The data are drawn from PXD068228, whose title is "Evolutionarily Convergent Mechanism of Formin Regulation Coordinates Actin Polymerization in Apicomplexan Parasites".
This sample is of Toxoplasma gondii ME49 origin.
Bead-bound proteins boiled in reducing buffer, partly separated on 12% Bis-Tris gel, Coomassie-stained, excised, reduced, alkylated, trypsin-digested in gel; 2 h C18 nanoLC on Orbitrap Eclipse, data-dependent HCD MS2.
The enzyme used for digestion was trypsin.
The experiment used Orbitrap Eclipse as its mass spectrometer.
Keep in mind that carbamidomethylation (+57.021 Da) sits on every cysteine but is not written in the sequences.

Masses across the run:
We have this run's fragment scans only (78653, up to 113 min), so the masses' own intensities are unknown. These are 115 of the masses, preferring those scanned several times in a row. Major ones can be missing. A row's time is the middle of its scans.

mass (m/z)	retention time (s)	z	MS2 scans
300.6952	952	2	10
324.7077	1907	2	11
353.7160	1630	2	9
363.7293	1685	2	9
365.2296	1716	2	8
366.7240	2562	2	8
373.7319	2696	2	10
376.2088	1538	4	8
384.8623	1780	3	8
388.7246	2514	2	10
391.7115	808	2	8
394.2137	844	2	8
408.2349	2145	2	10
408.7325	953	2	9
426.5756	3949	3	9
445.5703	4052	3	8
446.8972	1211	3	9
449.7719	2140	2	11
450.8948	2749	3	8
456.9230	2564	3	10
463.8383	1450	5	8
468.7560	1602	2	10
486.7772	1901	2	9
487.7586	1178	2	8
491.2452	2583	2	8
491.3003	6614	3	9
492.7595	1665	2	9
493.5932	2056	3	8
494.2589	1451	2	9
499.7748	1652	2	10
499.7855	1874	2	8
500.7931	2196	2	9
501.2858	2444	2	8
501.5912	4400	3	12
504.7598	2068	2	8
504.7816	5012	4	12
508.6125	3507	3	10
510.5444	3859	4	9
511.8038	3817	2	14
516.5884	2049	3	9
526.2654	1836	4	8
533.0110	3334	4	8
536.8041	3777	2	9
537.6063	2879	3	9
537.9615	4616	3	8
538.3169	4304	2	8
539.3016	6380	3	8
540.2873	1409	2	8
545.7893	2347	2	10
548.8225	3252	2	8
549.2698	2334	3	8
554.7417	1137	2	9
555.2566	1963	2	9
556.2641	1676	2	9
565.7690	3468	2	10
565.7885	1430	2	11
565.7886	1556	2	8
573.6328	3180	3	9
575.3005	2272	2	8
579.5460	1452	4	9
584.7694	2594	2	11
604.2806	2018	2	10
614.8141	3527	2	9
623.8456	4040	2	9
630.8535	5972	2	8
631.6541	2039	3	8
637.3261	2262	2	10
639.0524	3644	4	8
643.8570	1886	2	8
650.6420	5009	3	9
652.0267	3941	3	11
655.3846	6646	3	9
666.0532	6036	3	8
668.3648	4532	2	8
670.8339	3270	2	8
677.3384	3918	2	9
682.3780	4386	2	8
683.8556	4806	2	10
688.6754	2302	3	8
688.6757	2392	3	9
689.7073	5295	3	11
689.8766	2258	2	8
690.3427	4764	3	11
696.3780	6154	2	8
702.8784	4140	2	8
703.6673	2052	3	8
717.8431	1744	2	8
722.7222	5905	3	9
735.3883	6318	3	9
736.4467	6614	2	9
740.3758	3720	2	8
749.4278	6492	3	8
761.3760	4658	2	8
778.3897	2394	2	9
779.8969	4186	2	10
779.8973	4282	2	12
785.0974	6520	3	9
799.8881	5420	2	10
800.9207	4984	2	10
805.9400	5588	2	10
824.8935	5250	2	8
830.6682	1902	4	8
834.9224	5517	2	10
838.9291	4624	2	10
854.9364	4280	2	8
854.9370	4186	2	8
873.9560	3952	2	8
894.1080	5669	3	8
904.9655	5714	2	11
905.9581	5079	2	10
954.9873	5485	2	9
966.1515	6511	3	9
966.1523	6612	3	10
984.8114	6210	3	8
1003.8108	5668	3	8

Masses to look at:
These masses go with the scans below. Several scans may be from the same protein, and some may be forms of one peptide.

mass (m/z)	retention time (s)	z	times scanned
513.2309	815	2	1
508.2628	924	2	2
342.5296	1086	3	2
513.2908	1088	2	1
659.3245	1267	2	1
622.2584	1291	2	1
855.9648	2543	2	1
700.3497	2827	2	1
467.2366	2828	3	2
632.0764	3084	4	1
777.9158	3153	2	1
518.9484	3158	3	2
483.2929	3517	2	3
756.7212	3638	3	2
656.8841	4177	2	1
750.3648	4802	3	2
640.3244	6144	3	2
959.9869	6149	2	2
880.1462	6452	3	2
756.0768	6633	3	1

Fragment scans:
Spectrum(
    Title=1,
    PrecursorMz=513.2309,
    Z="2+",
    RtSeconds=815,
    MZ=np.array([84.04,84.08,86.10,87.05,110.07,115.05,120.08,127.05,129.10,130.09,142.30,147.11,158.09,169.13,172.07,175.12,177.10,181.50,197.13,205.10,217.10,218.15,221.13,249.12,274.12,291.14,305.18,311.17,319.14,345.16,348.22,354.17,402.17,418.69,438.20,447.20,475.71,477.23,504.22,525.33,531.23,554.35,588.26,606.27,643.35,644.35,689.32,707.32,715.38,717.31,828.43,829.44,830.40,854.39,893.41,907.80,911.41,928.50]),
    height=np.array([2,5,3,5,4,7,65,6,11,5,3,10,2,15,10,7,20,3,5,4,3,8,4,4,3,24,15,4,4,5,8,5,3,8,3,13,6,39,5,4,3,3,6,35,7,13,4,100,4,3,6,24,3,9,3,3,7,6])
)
First choice: GGGFTEGDSAK
Confidence: very strong
Protein: Uncharacterized protein (TGME49_229640, S8F075)
Assignments: 147.11 -> y1+; 218.15 -> y2+; 305.18 -> y3+; 477.23 -> y5+; 606.27 -> y6+; 707.32 -> y7+; 354.17 -> y7++; 854.39 -> y8+; 911.41 -> y9+; 115.05 -> b2+; 172.07 -> b3+; 319.14 -> b4+; 129.10 -> y1-H2O+; 130.09 -> y1-NH3+; 588.26 -> y6-H2O+; 689.32 -> y7-H2O+; 345.16 -> y7-H2O++; 418.69 -> y8-H2O++; 893.41 -> y9-H2O+; 447.20 -> y9-H2O++; 475.71 -> y10-H2O++; 402.17 -> b5-H2O+; 87.05 -> a2+; 291.14 -> a4+; 504.22 -> parent-H2O++; 177.10 -> int(GF-CO); 205.10 -> int(GF); 221.13 -> int(FT-CO); 249.12 -> int(FT); 84.04 -> imm. E-H2O; 84.08 -> imm. K-NH3; 120.08 -> imm. F

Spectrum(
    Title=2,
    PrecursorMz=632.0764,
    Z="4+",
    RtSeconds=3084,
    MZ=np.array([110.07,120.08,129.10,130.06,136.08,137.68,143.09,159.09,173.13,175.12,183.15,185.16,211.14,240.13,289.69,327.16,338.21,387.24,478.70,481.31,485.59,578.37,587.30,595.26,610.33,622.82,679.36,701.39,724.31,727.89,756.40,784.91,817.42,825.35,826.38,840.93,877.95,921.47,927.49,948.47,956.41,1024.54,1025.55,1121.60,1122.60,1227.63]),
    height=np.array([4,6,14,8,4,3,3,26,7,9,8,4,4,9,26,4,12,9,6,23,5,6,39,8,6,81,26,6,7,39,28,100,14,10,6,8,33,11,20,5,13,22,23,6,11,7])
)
First choice: EKNAQLSWGGPLAAERPAAQTSSR
Confidence: strong
Protein: Uncharacterized protein (TGME49_229640, S8F075)
Assignments: 175.12 -> y1+; 817.42 -> y8+; 587.30 -> y11++; 622.82 -> y12++; 679.36 -> y13++; 727.89 -> y14++; 485.59 -> y14+++; 756.40 -> y15++; 784.91 -> y16++; 877.95 -> y17++; 921.47 -> y18++; 240.13 -> b2-H2O+; 183.15 -> int(PL-CO); 211.14 -> int(PL); 159.09 -> imm. W
Further peaks fit a co-eluting peptide: KPAAIPPPPPPEISAAPSR, 3+, precursor 631.69. Ions: 481.31 -> b5+; 578.37 -> b6+; 701.39 -> y7+; 927.49 -> y9+; 1024.54 -> y10+; 1121.60 -> y11+

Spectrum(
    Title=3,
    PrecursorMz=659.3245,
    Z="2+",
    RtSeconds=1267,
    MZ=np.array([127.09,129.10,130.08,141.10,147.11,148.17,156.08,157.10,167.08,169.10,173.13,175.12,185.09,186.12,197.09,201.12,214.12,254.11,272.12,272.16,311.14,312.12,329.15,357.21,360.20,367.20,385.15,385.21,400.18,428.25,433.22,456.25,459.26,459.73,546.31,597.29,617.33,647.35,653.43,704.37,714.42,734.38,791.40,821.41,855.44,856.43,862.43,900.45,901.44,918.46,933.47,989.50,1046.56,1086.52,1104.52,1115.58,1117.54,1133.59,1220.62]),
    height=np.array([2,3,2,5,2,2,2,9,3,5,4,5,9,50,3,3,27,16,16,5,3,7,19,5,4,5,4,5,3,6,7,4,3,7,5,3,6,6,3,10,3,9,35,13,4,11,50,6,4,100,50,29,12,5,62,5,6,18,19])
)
First choice: NVDAPSSTISNGR
Confidence: very strong
Protein: Uncharacterized protein (TGME49_229640, S8F075)
Assignments: 175.12 -> y1+; 433.22 -> y4+; 546.31 -> y5+; 647.35 -> y6+; 734.38 -> y7+; 821.41 -> y8+; 918.46 -> y9+; 459.73 -> y9++; 989.50 -> y10+; 1104.52 -> y11+; 214.12 -> b2+; 329.15 -> b3+; 400.18 -> b4+; 900.45 -> y9-H2O+; 901.44 -> y9-NH3+; 197.09 -> b2-NH3+; 311.14 -> b3-H2O+; 312.12 -> b3-NH3+; 186.12 -> a2+; 141.10 -> int(AP-CO); 157.10 -> int(PS-CO); 167.08 -> int(PS-H2O); 169.10 -> int(AP); 173.13 -> int(IS-CO); 185.09 -> int(PS); 201.12 -> int(IS); 254.11 -> int(PSS-H2O); 272.12 -> int(PSS)

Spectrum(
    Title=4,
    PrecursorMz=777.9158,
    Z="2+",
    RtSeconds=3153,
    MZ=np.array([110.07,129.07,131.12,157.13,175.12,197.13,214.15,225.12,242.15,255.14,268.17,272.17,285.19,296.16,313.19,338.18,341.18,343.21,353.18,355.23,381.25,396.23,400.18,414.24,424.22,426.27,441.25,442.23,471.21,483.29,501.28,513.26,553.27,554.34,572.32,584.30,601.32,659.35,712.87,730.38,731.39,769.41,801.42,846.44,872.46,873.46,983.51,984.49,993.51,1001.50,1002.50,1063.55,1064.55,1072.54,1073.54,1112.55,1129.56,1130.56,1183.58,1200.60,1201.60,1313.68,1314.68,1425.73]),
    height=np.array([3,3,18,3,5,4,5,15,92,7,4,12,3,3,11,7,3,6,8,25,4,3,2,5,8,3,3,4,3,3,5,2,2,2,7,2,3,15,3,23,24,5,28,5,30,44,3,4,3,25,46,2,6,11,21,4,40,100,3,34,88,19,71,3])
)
First choice: LQLAGAEAAASASAAPR
Confidence: very strong
Protein: Uncharacterized protein (TGME49_229640, S8F075)
Assignments: 175.12 -> y1+; 272.17 -> y2+; 343.21 -> y3+; 414.24 -> y4+; 501.28 -> y5+; 572.32 -> y6+; 659.35 -> y7+; 730.38 -> y8+; 801.42 -> y9+; 872.46 -> y10+; 1001.50 -> y11+; 1072.54 -> y12+; 1129.56 -> y13+; 1200.60 -> y14+; 1313.68 -> y15+; 242.15 -> b2+; 355.23 -> b3+; 426.27 -> b4+; 483.29 -> b5+; 983.51 -> b11+; 255.14 -> y2-NH3+; 712.87 -> y16-NH3++; 225.12 -> b2-NH3+; 214.15 -> a2+; 129.07 -> int(AG); 313.19 -> int(QLA)

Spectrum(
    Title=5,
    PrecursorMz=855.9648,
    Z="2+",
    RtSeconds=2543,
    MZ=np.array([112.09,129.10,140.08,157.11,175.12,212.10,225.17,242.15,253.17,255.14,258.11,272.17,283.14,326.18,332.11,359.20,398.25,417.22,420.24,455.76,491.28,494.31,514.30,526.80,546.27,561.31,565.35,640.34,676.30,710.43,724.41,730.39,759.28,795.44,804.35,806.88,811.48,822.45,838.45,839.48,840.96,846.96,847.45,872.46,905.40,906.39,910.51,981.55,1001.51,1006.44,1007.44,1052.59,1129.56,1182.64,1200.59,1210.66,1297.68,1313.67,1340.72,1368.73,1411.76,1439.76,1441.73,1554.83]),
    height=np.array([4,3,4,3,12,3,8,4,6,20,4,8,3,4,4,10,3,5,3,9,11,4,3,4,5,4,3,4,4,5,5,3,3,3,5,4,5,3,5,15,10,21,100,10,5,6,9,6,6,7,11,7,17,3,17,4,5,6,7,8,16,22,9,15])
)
Against scan 4, this peptide measures about 156.10 Da heavier. Shared peaks include scan 4's y1+, y2+, y8+, y10+, y11+, y13+, y14+ and y15+. Moved by the same mass: that scan's b2+ to 398.25 (b3+ here).
First choice: RLQLAGAEAAASASAAPR
Confidence: very strong
Protein: Uncharacterized protein (TGME49_229640, S8F075)
Assignments: 175.12 -> y1+; 272.17 -> y2+; 730.39 -> y8+; 872.46 -> y10+; 1001.51 -> y11+; 1129.56 -> y13+; 1200.59 -> y14+; 1313.67 -> y15+; 1441.73 -> y16+; 1554.83 -> y17+; 398.25 -> b3+; 710.43 -> b7+; 839.48 -> b8+; 910.51 -> b9+; 455.76 -> b9++; 981.55 -> b10+; 491.28 -> b10++; 1052.59 -> b11+; 526.80 -> b11++; 1210.66 -> b13+; 1297.68 -> b14+; 1368.73 -> b15+; 1439.76 -> b16+; 157.11 -> y1-H2O+; 255.14 -> y2-NH3+; 326.18 -> y3-NH3+; 253.17 -> b2-NH3+; 494.31 -> b4-NH3+; 565.35 -> b5-NH3+; 822.45 -> b8-NH3+; 561.31 -> b12-H2O++; 640.34 -> b14-H2O++; 811.48 -> a8+; 1340.72 -> a15+; 1411.76 -> a16+; 846.96 -> parent-H2O++; 847.45 -> parent-NH3++; 242.15 -> int(LQ); 258.11 -> int(GAE); 112.09 -> imm. R-NH3

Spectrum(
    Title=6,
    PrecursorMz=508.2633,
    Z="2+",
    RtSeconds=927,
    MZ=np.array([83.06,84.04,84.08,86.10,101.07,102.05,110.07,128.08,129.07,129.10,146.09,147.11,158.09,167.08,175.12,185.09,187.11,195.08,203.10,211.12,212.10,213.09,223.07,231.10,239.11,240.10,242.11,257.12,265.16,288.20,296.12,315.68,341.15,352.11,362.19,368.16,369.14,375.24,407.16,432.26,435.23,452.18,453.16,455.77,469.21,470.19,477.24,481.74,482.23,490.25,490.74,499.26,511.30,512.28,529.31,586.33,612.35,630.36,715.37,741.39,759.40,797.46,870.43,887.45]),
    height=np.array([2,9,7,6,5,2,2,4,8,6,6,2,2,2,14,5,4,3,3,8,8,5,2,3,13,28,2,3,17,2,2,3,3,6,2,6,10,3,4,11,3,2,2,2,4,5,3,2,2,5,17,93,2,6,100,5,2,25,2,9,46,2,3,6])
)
First choice: QQETPGSLR
Confidence: very strong
Protein: Uncharacterized protein (TGME49_229640, S8F075)
Assignments: 175.12 -> y1+; 288.20 -> y2+; 375.24 -> y3+; 432.26 -> y4+; 529.31 -> y5+; 265.16 -> y5++; 630.36 -> y6+; 315.68 -> y6++; 759.40 -> y7+; 887.45 -> y8+; 257.12 -> b2+; 158.09 -> y1-NH3+; 511.30 -> y5-H2O+; 512.28 -> y5-NH3+; 612.35 -> y6-H2O+; 741.39 -> y7-H2O+; 870.43 -> y8-NH3+; 435.23 -> y8-H2O++; 239.11 -> b2-H2O+; 240.10 -> b2-NH3+; 368.16 -> b3-H2O+; 369.14 -> b3-NH3+; 469.21 -> b4-H2O+; 470.19 -> b4-NH3+; 101.07 -> a1+; 499.26 -> parent-H2O++; 203.10 -> int(ET-CO); 213.09 -> int(ET-H2O); 231.10 -> int(ET); 242.11 -> int(PGS); 84.04 -> imm. E-H2O; 86.10 -> imm. L/I; 102.05 -> imm. E

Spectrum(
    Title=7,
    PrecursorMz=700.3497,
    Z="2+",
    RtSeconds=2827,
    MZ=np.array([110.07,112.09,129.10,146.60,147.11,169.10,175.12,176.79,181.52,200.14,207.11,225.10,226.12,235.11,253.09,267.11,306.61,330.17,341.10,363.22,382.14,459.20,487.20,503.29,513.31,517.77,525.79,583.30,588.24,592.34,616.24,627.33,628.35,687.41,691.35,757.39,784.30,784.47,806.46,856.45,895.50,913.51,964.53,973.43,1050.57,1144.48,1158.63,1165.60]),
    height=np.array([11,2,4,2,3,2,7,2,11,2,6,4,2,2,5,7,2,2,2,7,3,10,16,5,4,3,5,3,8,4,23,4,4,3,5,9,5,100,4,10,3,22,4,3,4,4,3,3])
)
First choice: SFDHEPALLGSAR
Confidence: very strong
Protein: Uncharacterized protein (TGME49_229640, S8F075)
Assignments: 175.12 -> y1+; 503.29 -> y5+; 687.41 -> y7+; 784.47 -> y8+; 913.51 -> y9+; 1050.57 -> y10+; 525.79 -> y10++; 1165.60 -> y11+; 583.30 -> y11++; 235.11 -> b2+; 487.20 -> b4+; 616.24 -> b5+; 895.50 -> y9-H2O+; 207.11 -> a2+; 459.20 -> a4+; 588.24 -> a5+; 691.35 -> parent-H2O++; 225.10 -> int(DH-CO); 253.09 -> int(DH); 267.11 -> int(HE); 382.14 -> int(DHE); 110.07 -> imm. H; 112.09 -> imm. R-NH3

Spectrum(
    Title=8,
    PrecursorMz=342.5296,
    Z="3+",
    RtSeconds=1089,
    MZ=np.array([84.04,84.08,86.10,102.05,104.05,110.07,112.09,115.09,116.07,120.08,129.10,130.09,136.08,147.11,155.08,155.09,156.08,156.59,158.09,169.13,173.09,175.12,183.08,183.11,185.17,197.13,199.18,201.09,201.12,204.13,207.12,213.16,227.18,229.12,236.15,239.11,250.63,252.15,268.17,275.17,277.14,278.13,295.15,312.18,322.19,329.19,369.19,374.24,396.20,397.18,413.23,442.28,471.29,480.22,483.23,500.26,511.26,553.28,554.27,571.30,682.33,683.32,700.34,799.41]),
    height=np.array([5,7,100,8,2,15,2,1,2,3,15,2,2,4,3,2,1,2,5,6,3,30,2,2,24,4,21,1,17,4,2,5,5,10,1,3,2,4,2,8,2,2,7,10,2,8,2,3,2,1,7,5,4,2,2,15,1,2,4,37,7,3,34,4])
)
First choice: LLVEASTHR
Confidence: very strong
Protein: Uncharacterized protein (TGME49_229640, S8F075)
Assignments: 175.12 -> y1+; 312.18 -> y2+; 156.59 -> y2++; 413.23 -> y3+; 207.12 -> y3++; 500.26 -> y4+; 250.63 -> y4++; 571.30 -> y5+; 700.34 -> y6+; 799.41 -> y7+; 227.18 -> b2+; 158.09 -> y1-NH3+; 295.15 -> y2-NH3+; 396.20 -> y3-NH3+; 483.23 -> y4-NH3+; 553.28 -> y5-H2O+; 554.27 -> y5-NH3+; 682.33 -> y6-H2O+; 683.32 -> y6-NH3+; 199.18 -> a2+; 173.09 -> int(EA-CO); 183.08 -> int(EA-H2O); 185.17 -> int(LV-CO); 201.09 -> int(EA); 201.12 -> int(VE-CO); 213.16 -> int(LV); 229.12 -> int(VE); 239.11 -> int(TH); 397.18 -> int(ASTH); 84.04 -> imm. E-H2O; 86.10 -> imm. L/I; 102.05 -> imm. E; 110.07 -> imm. H; 112.09 -> imm. R-NH3

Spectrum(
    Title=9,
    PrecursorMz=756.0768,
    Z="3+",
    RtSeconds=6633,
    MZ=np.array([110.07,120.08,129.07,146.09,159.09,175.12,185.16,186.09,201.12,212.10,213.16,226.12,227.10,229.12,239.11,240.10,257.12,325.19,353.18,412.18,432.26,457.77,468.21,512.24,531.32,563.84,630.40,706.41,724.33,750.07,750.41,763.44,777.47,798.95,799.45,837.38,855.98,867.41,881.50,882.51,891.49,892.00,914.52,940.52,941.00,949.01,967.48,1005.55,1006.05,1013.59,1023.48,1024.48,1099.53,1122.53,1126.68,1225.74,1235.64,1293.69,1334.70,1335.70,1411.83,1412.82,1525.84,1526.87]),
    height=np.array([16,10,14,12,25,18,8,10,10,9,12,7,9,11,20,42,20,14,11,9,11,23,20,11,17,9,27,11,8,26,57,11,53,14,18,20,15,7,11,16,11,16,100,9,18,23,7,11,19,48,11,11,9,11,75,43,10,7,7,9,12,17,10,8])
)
First choice: QQIDANANWVLVHFVVSAVR
Confidence: very strong
Protein: Uncharacterized protein (TGME49_229640, S8F075)
Assignments: 175.12 -> y1+; 432.26 -> y4+; 531.32 -> y5+; 630.40 -> y6+; 777.47 -> y7+; 914.52 -> y8+; 457.77 -> y8++; 1013.59 -> y9+; 1126.68 -> y10+; 563.84 -> y10++; 1225.74 -> y11+; 1411.83 -> y12+; 706.41 -> y12++; 1525.84 -> y13+; 763.44 -> y13++; 798.95 -> y14++; 855.98 -> y15++; 891.49 -> y16++; 949.01 -> y17++; 1005.55 -> y18++; 257.12 -> b2+; 239.11 -> b2-H2O+; 240.10 -> b2-NH3+; 353.18 -> b3-NH3+; 468.21 -> b4-NH3+; 724.33 -> b7-NH3+; 837.38 -> b8-H2O+; 1023.48 -> b9-H2O+; 1122.53 -> b10-H2O+; 1235.64 -> b11-H2O+; 1334.70 -> b12-H2O+; 750.07 -> parent-H2O+++; 750.41 -> parent-NH3+++; 185.16 -> int(VL-CO); 186.09 -> int(AN); 201.12 -> int(ID-CO); 213.16 -> int(VL); 229.12 -> int(ID); 110.07 -> imm. H; 120.08 -> imm. F; 159.09 -> imm. W; 799.45 -> y14++ 13C; 1006.05 -> y18++ 13C; 1024.48 -> b9-H2O+ 13C; 1335.70 -> b12-H2O+ 13C; 1412.82 -> y12+ 13C

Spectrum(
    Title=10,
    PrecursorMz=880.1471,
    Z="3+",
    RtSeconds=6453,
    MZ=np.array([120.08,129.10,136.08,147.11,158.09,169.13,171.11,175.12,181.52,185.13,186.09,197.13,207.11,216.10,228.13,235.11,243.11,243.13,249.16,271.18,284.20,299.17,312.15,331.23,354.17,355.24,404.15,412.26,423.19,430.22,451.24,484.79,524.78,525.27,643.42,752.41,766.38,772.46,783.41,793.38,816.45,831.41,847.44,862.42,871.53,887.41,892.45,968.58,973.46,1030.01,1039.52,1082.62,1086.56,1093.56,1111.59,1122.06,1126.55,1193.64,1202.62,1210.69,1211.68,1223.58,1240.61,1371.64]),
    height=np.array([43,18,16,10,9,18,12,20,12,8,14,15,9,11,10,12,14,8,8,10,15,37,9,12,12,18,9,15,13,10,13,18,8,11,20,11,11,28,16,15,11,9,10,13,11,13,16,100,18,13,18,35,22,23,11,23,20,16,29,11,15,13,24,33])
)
First choice: NALLENQLQSFAVQNPVEGAALLAK
Confidence: very strong
Protein: Nucleoporin Nup54 alpha-helical domain-containing protein (TGME49_248500, A0A125YJ23)
Assignments: 147.11 -> y1+; 331.23 -> y3+; 643.42 -> y7+; 772.46 -> y8+; 871.53 -> y9+; 968.58 -> y10+; 484.79 -> y10++; 1082.62 -> y11+; 1210.69 -> y12+; 186.09 -> b2+; 299.17 -> b3+; 412.26 -> b4+; 783.41 -> b7+; 1111.59 -> b10+; 129.10 -> y1-H2O+; 1193.64 -> y12-NH3+; 766.38 -> b7-NH3+; 1093.56 -> b10-H2O+; 1240.61 -> b11-H2O+; 158.09 -> a2+; 271.18 -> a3+; 169.13 -> int(PV-CO); 171.11 -> int(AV); 185.13 -> int(AL); 197.13 -> int(PV); 207.11 -> int(SF-CO); 216.10 -> int(QS); 228.13 -> int(VQ); 235.11 -> int(SF); 243.11 -> int(NQ); 243.13 -> int(LE); 525.27 -> int(PVEGAA); 120.08 -> imm. F

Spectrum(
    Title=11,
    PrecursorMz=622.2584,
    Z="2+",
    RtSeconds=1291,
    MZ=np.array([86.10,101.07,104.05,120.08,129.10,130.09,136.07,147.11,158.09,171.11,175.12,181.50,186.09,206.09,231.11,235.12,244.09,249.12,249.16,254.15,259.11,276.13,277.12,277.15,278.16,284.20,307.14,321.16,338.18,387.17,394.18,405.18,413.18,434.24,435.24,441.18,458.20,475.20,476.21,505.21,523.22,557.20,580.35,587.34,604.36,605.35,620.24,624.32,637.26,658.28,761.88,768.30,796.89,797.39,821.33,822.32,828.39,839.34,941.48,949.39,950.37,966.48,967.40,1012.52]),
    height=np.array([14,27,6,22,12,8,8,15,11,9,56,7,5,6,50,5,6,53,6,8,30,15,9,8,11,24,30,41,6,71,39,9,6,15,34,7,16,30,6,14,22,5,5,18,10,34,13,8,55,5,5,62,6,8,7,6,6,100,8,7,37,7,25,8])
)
First choice: EFQAMNESCK
Confidence: very strong
Protein: Uncharacterized protein (TGME49_229640, S8F075)
Assignments: 147.11 -> y1+; 307.14 -> y2+; 394.18 -> y3+; 523.22 -> y4+; 637.26 -> y5+; 768.30 -> y6+; 839.34 -> y7+; 967.40 -> y8+; 277.12 -> b2+; 405.18 -> b3+; 476.21 -> b4+; 129.10 -> y1-H2O+; 130.09 -> y1-NH3+; 505.21 -> y4-H2O+; 620.24 -> y5-NH3+; 821.33 -> y7-H2O+; 822.32 -> y7-NH3+; 949.39 -> y8-H2O+; 950.37 -> y8-NH3+; 475.20 -> y8-H2O++; 259.11 -> b2-H2O+; 387.17 -> b3-H2O+; 458.20 -> b4-H2O+; 249.12 -> a2+; 244.09 -> int(NE); 276.13 -> int(FQ); 101.07 -> imm. Q; 104.05 -> imm. M; 120.08 -> imm. F

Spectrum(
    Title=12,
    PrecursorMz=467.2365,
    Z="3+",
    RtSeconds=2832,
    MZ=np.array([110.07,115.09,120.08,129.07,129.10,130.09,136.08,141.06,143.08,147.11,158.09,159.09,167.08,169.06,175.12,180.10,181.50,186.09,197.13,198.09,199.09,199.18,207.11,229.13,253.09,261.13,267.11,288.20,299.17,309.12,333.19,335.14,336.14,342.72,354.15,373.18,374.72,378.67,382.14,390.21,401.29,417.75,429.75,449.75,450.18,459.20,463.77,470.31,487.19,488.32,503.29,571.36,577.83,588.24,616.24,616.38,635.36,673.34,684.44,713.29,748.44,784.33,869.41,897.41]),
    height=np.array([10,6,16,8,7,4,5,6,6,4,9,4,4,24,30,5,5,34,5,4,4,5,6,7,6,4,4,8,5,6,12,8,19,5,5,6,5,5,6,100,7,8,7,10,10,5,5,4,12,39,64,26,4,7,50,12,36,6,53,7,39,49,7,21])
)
Same neutral mass as scan 7, in a different charge state and at about the same time. Recurring here: scan 7's b4+, b5+, y1+ and y5+.
First choice: SFDHEPALLGSAR
Confidence: very strong
Protein: Uncharacterized protein (TGME49_229640, S8F075)
Assignments: 175.12 -> y1+; 333.19 -> y3+; 390.21 -> y4+; 503.29 -> y5+; 616.38 -> y6+; 487.19 -> b4+; 616.24 -> b5+; 713.29 -> b6+; 784.33 -> b7+; 897.41 -> b8+; 158.09 -> y1-NH3+; 229.13 -> y2-NH3+; 373.18 -> y4-NH3+; 207.11 -> a2+; 459.20 -> a4+; 588.24 -> a5+; 869.41 -> a8+; 253.09 -> int(DH); 267.11 -> int(HE); 382.14 -> int(DHE); 110.07 -> imm. H; 120.08 -> imm. F
Further peaks fit a co-eluting peptide: GQLM(ox)SLLR, 2+, precursor 467.26. Ions: 186.09 -> b2+; 288.20 -> y2+; 299.17 -> b3+; 401.29 -> y3+; 488.32 -> y4+; 635.36 -> y5+; 748.44 -> y6+

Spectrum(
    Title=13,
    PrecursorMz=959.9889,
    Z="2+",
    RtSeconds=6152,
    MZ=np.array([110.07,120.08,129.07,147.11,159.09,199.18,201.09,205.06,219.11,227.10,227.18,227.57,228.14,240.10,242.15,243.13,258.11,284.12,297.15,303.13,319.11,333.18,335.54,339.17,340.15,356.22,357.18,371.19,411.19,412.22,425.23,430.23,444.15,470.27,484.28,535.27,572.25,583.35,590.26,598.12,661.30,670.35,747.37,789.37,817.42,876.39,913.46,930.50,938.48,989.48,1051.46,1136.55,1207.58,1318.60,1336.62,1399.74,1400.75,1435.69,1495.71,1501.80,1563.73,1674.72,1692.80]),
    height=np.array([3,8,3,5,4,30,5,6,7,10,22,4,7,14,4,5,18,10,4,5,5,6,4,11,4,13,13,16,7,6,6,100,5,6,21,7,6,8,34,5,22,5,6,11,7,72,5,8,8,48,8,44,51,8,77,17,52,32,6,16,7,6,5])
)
First choice: LLEQVEAFLSQACPGEK
Confidence: strong
Protein: Uncharacterized protein (TGME49_229640, S8F075)
Assignments: 147.11 -> y1+; 333.18 -> y3+; 430.23 -> y4+; 590.26 -> y5+; 661.30 -> y6+; 876.39 -> y8+; 989.48 -> y9+; 1136.55 -> y10+; 1207.58 -> y11+; 1336.62 -> y12+; 1435.69 -> y13+; 1692.80 -> y15+; 227.18 -> b2+; 356.22 -> b3+; 484.28 -> b4+; 583.35 -> b5+; 930.50 -> b8+; 412.22 -> y4-H2O+; 572.25 -> y5-H2O+; 1318.60 -> y12-H2O+; 913.46 -> b8-NH3+; 199.18 -> a2+; 201.09 -> int(EA); 219.11 -> int(AF); 228.14 -> int(QV); 240.10 -> int(EQ-H2O); 243.13 -> int(LE); 258.11 -> int(EQ); 284.12 -> int(PGE); 339.17 -> int(EQV-H2O); 357.18 -> int(EQV); 371.19 -> int(LEQ); 444.15 -> int(CPGE); 470.27 -> int(LEQV); 120.08 -> imm. F

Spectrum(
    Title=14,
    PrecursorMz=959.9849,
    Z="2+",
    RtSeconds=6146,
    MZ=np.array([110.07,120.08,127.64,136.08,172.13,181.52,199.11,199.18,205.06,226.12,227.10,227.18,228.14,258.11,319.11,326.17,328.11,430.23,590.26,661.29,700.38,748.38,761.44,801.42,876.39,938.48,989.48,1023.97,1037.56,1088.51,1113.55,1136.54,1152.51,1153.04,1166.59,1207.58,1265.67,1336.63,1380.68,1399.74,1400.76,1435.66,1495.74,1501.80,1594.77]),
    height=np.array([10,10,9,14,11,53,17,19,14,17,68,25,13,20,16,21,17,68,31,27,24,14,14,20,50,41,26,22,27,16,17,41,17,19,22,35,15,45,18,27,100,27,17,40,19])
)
The same precursor as scan 13 and at about the same time. Recurring here: scan 13's y4+, y5+, y6+, y8+, y9+, y10+, y11+ and y12+.
First choice: LLEQVEAFLSQACPGEK
Confidence: very strong
Protein: Uncharacterized protein (TGME49_229640, S8F075)
Assignments: 430.23 -> y4+; 590.26 -> y5+; 661.29 -> y6+; 876.39 -> y8+; 989.48 -> y9+; 1136.54 -> y10+; 1207.58 -> y11+; 1336.63 -> y12+; 227.18 -> b2+; 199.18 -> a2+; 120.08 -> imm. F

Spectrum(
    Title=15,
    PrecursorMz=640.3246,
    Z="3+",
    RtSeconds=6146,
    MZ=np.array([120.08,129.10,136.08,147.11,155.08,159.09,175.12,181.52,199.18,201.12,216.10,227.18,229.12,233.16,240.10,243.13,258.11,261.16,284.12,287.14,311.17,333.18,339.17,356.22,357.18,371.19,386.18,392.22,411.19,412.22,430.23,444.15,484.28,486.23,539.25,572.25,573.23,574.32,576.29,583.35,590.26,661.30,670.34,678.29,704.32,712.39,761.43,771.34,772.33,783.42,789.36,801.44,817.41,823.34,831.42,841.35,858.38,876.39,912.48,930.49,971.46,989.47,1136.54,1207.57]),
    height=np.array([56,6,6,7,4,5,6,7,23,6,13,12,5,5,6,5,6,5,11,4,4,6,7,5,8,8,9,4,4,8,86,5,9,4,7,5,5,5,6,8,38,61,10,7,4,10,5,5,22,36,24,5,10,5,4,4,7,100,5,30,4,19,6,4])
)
The same neutral mass as scan 14, in a different charge state and at about the same time. The peaks in common include that scan's b2+, y4+, y5+, y6+, y8+, y9+, y10+ and y11+.
First choice: LLEQVEAFLSQACPGEK
Confidence: very strong
Protein: Uncharacterized protein (TGME49_229640, S8F075)
Assignments: 147.11 -> y1+; 333.18 -> y3+; 430.23 -> y4+; 590.26 -> y5+; 661.30 -> y6+; 789.36 -> y7+; 876.39 -> y8+; 989.47 -> y9+; 1136.54 -> y10+; 1207.57 -> y11+; 227.18 -> b2+; 356.22 -> b3+; 484.28 -> b4+; 583.35 -> b5+; 712.39 -> b6+; 783.42 -> b7+; 930.49 -> b8+; 129.10 -> y1-H2O+; 412.22 -> y4-H2O+; 572.25 -> y5-H2O+; 573.23 -> y5-NH3+; 771.34 -> y7-H2O+; 772.33 -> y7-NH3+; 386.18 -> y7-H2O++; 858.38 -> y8-H2O+; 971.46 -> y9-H2O+; 912.48 -> b8-H2O+; 199.18 -> a2+; 155.08 -> int(PG); 201.12 -> int(LS); 216.10 -> int(SQ); 229.12 -> int(VE); 233.16 -> int(FL-CO); 240.10 -> int(EQ-H2O); 243.13 -> int(LE); 258.11 -> int(EQ); 261.16 -> int(FL); 284.12 -> int(PGE); 287.14 -> int(SQA); 339.17 -> int(EQV-H2O); 357.18 -> int(EQV); 371.19 -> int(LEQ); 444.15 -> int(CPGE); 120.08 -> imm. F

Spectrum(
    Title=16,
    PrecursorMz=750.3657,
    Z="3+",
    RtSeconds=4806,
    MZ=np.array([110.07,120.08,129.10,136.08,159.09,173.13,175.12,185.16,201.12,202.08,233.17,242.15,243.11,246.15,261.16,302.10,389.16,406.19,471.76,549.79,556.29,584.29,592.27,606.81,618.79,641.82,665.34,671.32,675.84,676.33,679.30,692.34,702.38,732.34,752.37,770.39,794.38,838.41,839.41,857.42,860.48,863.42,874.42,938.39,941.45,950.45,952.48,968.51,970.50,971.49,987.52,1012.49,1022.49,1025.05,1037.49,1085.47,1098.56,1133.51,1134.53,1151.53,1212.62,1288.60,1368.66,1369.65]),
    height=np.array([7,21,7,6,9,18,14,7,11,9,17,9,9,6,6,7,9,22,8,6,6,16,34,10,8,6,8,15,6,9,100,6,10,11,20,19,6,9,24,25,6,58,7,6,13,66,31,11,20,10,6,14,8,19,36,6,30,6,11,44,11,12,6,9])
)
First choice: LFDAHSVSLQNSSLASWCAR
Confidence: very strong
Protein: Uncharacterized protein (TGME49_229640, S8F075)
Assignments: 175.12 -> y1+; 246.15 -> y2+; 406.19 -> y3+; 592.27 -> y4+; 679.30 -> y5+; 863.42 -> y7+; 950.45 -> y8+; 1037.49 -> y9+; 1151.53 -> y10+; 261.16 -> b2+; 584.29 -> b5+; 671.32 -> b6+; 770.39 -> b7+; 857.42 -> b8+; 970.50 -> b9+; 1098.56 -> b10+; 549.79 -> b10++; 606.81 -> b11++; 389.16 -> y3-NH3+; 1133.51 -> y10-H2O+; 839.41 -> b8-H2O+; 641.82 -> b12-NH3++; 1368.66 -> b13-H2O+; 1369.65 -> b13-NH3+; 233.17 -> a2+; 556.29 -> a5+; 173.13 -> int(SL-CO); 201.12 -> int(SL); 202.08 -> int(NS); 242.15 -> int(LQ); 243.11 -> int(QN); 110.07 -> imm. H; 120.08 -> imm. F; 159.09 -> imm. W

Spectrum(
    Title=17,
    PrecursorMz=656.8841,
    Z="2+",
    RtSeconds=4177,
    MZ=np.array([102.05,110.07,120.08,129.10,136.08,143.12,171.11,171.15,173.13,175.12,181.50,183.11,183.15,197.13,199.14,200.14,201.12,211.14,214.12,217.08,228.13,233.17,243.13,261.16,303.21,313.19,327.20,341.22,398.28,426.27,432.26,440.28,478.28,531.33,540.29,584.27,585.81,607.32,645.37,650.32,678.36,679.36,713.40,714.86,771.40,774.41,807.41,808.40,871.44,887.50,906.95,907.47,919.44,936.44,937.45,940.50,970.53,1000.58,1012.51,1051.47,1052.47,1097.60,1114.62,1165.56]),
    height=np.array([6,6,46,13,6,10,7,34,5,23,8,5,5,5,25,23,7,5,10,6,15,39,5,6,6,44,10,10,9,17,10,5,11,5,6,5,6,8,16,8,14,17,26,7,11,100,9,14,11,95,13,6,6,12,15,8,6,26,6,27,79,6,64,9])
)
First choice: VVNLIENVAVSR
Confidence: very strong
Protein: Nucleoporin Nup54 alpha-helical domain-containing protein (TGME49_248500, A0A125YJ23)
Assignments: 175.12 -> y1+; 432.26 -> y4+; 531.33 -> y5+; 645.37 -> y6+; 774.41 -> y7+; 887.50 -> y8+; 1000.58 -> y9+; 1114.62 -> y10+; 199.14 -> b2+; 313.19 -> b3+; 426.27 -> b4+; 1097.60 -> y10-NH3+; 171.15 -> a2+; 398.28 -> a4+; 143.12 -> int(VA-CO); 171.11 -> int(VA); 200.14 -> int(NL-CO); 214.12 -> int(VN); 228.13 -> int(NL); 243.13 -> int(IE); 327.20 -> int(VNL); 341.22 -> int(NLI); 102.05 -> imm. E
Further peaks fit a co-eluting peptide: FLDEEAEGFVR, 2+, precursor 656.32. Ions: 261.16 -> b2+; 478.28 -> y4+; 607.32 -> y5+; 678.36 -> y6+; 1051.47 -> y9+

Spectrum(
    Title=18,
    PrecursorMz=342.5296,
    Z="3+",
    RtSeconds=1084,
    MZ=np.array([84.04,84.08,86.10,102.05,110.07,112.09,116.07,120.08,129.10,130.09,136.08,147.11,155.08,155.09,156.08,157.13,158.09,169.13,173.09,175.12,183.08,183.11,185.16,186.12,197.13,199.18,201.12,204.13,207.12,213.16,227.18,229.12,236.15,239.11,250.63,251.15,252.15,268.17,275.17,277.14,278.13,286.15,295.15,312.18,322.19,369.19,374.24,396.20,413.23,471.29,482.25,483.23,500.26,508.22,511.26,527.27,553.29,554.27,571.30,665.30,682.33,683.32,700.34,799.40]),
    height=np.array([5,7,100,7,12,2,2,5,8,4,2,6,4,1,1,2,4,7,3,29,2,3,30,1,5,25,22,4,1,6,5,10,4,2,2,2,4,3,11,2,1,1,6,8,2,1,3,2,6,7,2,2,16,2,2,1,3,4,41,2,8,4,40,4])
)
The same precursor as scan 8 and at about the same time. Shared peaks include scan 8's y2+, y3+, y3++, y4+, y4++, y5+, y6+ and y7+.
First choice: LLVEASTHR
Confidence: very strong
Protein: Uncharacterized protein (TGME49_229640, S8F075)
Assignments: 175.12 -> y1+; 312.18 -> y2+; 413.23 -> y3+; 207.12 -> y3++; 500.26 -> y4+; 250.63 -> y4++; 571.30 -> y5+; 286.15 -> y5++; 700.34 -> y6+; 799.40 -> y7+; 227.18 -> b2+; 158.09 -> y1-NH3+; 295.15 -> y2-NH3+; 396.20 -> y3-NH3+; 482.25 -> y4-H2O+; 483.23 -> y4-NH3+; 553.29 -> y5-H2O+; 554.27 -> y5-NH3+; 277.14 -> y5-H2O++; 682.33 -> y6-H2O+; 683.32 -> y6-NH3+; 199.18 -> a2+; 185.16 -> int(LV-CO); 201.12 -> int(VE-CO); 213.16 -> int(LV); 229.12 -> int(VE); 239.11 -> int(TH); 84.04 -> imm. E-H2O; 86.10 -> imm. L/I; 102.05 -> imm. E; 110.07 -> imm. H; 112.09 -> imm. R-NH3

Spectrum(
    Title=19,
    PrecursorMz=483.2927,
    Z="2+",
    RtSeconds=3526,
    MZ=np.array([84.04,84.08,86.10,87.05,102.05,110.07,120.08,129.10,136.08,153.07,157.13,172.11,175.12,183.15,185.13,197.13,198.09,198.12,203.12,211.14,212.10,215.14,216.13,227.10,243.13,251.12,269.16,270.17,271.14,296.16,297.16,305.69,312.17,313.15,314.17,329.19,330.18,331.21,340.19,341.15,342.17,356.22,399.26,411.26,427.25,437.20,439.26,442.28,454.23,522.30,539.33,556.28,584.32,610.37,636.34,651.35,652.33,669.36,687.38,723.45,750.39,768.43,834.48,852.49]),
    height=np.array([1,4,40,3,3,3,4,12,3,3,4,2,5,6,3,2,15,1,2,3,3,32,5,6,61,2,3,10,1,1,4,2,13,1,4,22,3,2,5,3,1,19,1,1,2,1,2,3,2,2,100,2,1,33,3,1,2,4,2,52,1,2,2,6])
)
First choice: LELAPIPGR
Confidence: very strong
Protein: Uncharacterized protein (TGME49_229640, S8F075)
Assignments: 175.12 -> y1+; 329.19 -> y3+; 442.28 -> y4+; 539.33 -> y5+; 270.17 -> y5++; 610.37 -> y6+; 305.69 -> y6++; 723.45 -> y7+; 852.49 -> y8+; 243.13 -> b2+; 356.22 -> b3+; 427.25 -> b4+; 312.17 -> y3-NH3+; 522.30 -> y5-NH3+; 834.48 -> y8-H2O+; 215.14 -> a2+; 399.26 -> a4+; 157.13 -> int(LA-CO); 183.15 -> int(PI-CO); 185.13 -> int(LA); 211.14 -> int(PI); 296.16 -> int(ELA-H2O); 314.17 -> int(ELA); 84.04 -> imm. E-H2O; 86.10 -> imm. L/I; 102.05 -> imm. E

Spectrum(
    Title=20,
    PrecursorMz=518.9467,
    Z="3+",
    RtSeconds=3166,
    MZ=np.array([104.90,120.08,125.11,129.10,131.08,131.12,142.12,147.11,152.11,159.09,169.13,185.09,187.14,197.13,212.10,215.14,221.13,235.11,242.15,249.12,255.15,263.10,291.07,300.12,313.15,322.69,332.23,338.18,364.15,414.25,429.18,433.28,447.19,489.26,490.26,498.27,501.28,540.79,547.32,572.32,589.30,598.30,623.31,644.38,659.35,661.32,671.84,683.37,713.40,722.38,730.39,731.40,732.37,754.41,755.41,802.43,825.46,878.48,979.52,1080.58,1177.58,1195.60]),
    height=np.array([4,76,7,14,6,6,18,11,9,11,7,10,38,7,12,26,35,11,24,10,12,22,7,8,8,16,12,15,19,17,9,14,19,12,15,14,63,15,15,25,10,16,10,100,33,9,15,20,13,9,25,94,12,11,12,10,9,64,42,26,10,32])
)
The same neutral mass as scan 4, in a different charge state and at about the same time. Recurring here: that scan's b2+, y4+, y5+, y6+, y7+ and y8+.
First choice: LQLAGAEAAASASAAPR
Confidence: very strong
Protein: Uncharacterized protein (TGME49_229640, S8F075)
Assignments: 414.25 -> y4+; 501.28 -> y5+; 572.32 -> y6+; 659.35 -> y7+; 730.39 -> y8+; 242.15 -> b2+; 683.37 -> b7+; 754.41 -> b8+; 255.15 -> y2-NH3+; 878.48 -> b10-H2O+; 1195.60 -> b14-NH3+

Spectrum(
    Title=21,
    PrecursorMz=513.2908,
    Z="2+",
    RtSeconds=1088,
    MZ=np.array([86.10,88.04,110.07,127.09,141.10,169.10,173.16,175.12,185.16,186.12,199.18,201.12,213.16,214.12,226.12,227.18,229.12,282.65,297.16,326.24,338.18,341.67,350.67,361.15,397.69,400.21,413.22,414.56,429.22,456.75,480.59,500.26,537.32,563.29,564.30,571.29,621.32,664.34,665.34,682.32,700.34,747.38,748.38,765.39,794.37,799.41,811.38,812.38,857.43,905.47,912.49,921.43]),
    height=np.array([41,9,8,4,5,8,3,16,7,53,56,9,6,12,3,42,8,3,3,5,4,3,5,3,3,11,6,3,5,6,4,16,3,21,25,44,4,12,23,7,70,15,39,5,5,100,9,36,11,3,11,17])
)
Same neutral mass as scan 8, at another charge and at about the same time. The peaks in common include scan 8's b2+, y1+, y3+, y4+, y5+, y6+ and y7+.
First choice: LLVEASTHR
Confidence: very strong
Protein: Uncharacterized protein (TGME49_229640, S8F075)
Assignments: 175.12 -> y1+; 413.22 -> y3+; 500.26 -> y4+; 571.29 -> y5+; 700.34 -> y6+; 350.67 -> y6++; 799.41 -> y7+; 400.21 -> y7++; 912.49 -> y8+; 456.75 -> y8++; 227.18 -> b2+; 326.24 -> b3+; 682.32 -> y6-H2O+; 341.67 -> y6-H2O++; 199.18 -> a2+; 185.16 -> int(LV-CO); 201.12 -> int(VE-CO); 213.16 -> int(LV); 229.12 -> int(VE); 86.10 -> imm. L/I; 110.07 -> imm. H
Further peaks fit a co-eluting peptide: NVM(ox)TPQYR, 2+, precursor 512.75. Ions: 214.12 -> b2+; 338.18 -> y2+; 361.15 -> b3+; 563.29 -> y4+; 664.34 -> y5+; 811.38 -> y6+

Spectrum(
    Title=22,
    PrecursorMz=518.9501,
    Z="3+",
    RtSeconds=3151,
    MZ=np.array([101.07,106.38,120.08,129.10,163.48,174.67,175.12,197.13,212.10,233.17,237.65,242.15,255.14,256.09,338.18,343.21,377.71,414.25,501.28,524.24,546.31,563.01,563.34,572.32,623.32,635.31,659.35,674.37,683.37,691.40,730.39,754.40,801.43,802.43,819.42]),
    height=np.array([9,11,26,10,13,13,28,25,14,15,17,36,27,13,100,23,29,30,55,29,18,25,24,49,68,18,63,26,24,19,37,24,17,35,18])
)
The same precursor as scan 20 and at about the same time. Recurring here: that scan's b2+, b7+, b8+, y4+, y5+, y6+, y7+ and y8+.
First choice: LQLAGAEAAASASAAPR
Confidence: strong
Protein: Uncharacterized protein (TGME49_229640, S8F075)
Assignments: 175.12 -> y1+; 343.21 -> y3+; 414.25 -> y4+; 501.28 -> y5+; 572.32 -> y6+; 659.35 -> y7+; 730.39 -> y8+; 801.43 -> y9+; 242.15 -> b2+; 683.37 -> b7+; 754.40 -> b8+; 255.14 -> y2-NH3+; 101.07 -> imm. Q

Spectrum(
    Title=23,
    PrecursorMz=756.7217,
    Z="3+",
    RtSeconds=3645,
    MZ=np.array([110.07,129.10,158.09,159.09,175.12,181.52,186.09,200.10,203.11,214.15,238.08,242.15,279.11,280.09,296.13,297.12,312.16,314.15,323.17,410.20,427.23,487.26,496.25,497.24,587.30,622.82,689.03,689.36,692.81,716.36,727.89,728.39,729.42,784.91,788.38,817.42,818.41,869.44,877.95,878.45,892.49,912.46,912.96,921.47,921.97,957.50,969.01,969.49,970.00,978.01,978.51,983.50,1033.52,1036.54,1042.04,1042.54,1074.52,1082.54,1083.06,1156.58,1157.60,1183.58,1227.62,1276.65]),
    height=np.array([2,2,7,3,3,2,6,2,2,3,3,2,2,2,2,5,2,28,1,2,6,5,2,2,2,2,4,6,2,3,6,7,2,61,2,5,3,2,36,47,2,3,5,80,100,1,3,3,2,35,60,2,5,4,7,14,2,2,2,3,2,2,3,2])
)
Against scan 2, the neutral mass is about 257.13 Da lighter. The peaks in common include scan 2's y1+, y8+, y11++, y12++, y14++, y16++, y17++ and y18++.
First choice: NAQLSWGGPLAAERPAAQTSSR
Confidence: very strong
Protein: Uncharacterized protein (TGME49_229640, S8F075)
Assignments: 175.12 -> y1+; 817.42 -> y8+; 487.26 -> y9++; 587.30 -> y11++; 622.82 -> y12++; 727.89 -> y14++; 784.91 -> y16++; 877.95 -> y17++; 921.47 -> y18++; 978.01 -> y19++; 1042.04 -> y20++; 186.09 -> b2+; 314.15 -> b3+; 427.23 -> b4+; 1156.58 -> y11-NH3+; 869.44 -> y17-NH3++; 912.46 -> y18-H2O++; 912.96 -> y18-NH3++; 969.49 -> y19-NH3++; 1033.52 -> y20-NH3++; 296.13 -> b3-H2O+; 297.12 -> b3-NH3+; 410.20 -> b4-NH3+; 496.25 -> b5-H2O+; 158.09 -> a2+; 200.10 -> int(AQ); 214.15 -> int(QL-CO); 242.15 -> int(QL); 159.09 -> imm. W; 728.39 -> y14++ 13C; 878.45 -> y17++ 13C; 921.97 -> y18++ 13C; 978.51 -> y19++ 13C; 1042.54 -> y20++ 13C

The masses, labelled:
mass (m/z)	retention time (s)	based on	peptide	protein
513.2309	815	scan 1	GGGFTEGDSAK	Uncharacterized protein (S8F075)
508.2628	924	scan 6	QQETPGSLR	Uncharacterized protein (S8F075)
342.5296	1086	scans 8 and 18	LLVEASTHR	Uncharacterized protein (S8F075)
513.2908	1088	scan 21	LLVEASTHR	Uncharacterized protein (S8F075)
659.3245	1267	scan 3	NVDAPSSTISNGR	Uncharacterized protein (S8F075)
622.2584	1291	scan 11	EFQAMNESCK	Uncharacterized protein (S8F075)
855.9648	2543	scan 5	RLQLAGAEAAASASAAPR	Uncharacterized protein (S8F075)
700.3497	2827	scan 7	SFDHEPALLGSAR	Uncharacterized protein (S8F075)
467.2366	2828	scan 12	SFDHEPALLGSAR	Uncharacterized protein (S8F075)
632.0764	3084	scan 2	EKNAQLSWGGPLAAERPAAQTSSR	Uncharacterized protein (S8F075)
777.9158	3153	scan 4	LQLAGAEAAASASAAPR	Uncharacterized protein (S8F075)
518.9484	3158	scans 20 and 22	LQLAGAEAAASASAAPR	Uncharacterized protein (S8F075)
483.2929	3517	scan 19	LELAPIPGR	Uncharacterized protein (S8F075)
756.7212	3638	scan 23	NAQLSWGGPLAAERPAAQTSSR	Uncharacterized protein (S8F075)
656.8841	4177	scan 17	VVNLIENVAVSR	Nucleoporin Nup54 alpha-helical domain-containing protein (A0A125YJ23)
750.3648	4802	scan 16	LFDAHSVSLQNSSLASWCAR	Uncharacterized protein (S8F075)
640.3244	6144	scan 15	LLEQVEAFLSQACPGEK	Uncharacterized protein (S8F075)
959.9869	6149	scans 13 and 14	LLEQVEAFLSQACPGEK	Uncharacterized protein (S8F075)
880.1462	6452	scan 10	NALLENQLQSFAVQNPVEGAALLAK	Nucleoporin Nup54 alpha-helical domain-containing protein (A0A125YJ23)
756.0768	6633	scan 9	QQIDANANWVLVHFVVSAVR	Uncharacterized protein (S8F075)

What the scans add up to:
- Scans 1, 2, 3, 4, 5, 6, 7, 8, 9, 11, 12, 13, 14, 15, 16, 18, 19, 20, 21, 22 and 23: 14 peptides of Uncharacterized protein (TGME49_229640, S8F075). These scans cover residues 78-107, 110-120, 184-193, 234-262, 275-294, 310-327, 347-355, 371-394, 409-417 and 427-439 of its 1274 residues.
- Scans 10 and 17: 2 peptides of Nucleoporin Nup54 alpha-helical domain-containing protein (TGME49_248500, A0A125YJ23). These scans cover residues 116-140 and 221-232 of its 346 residues.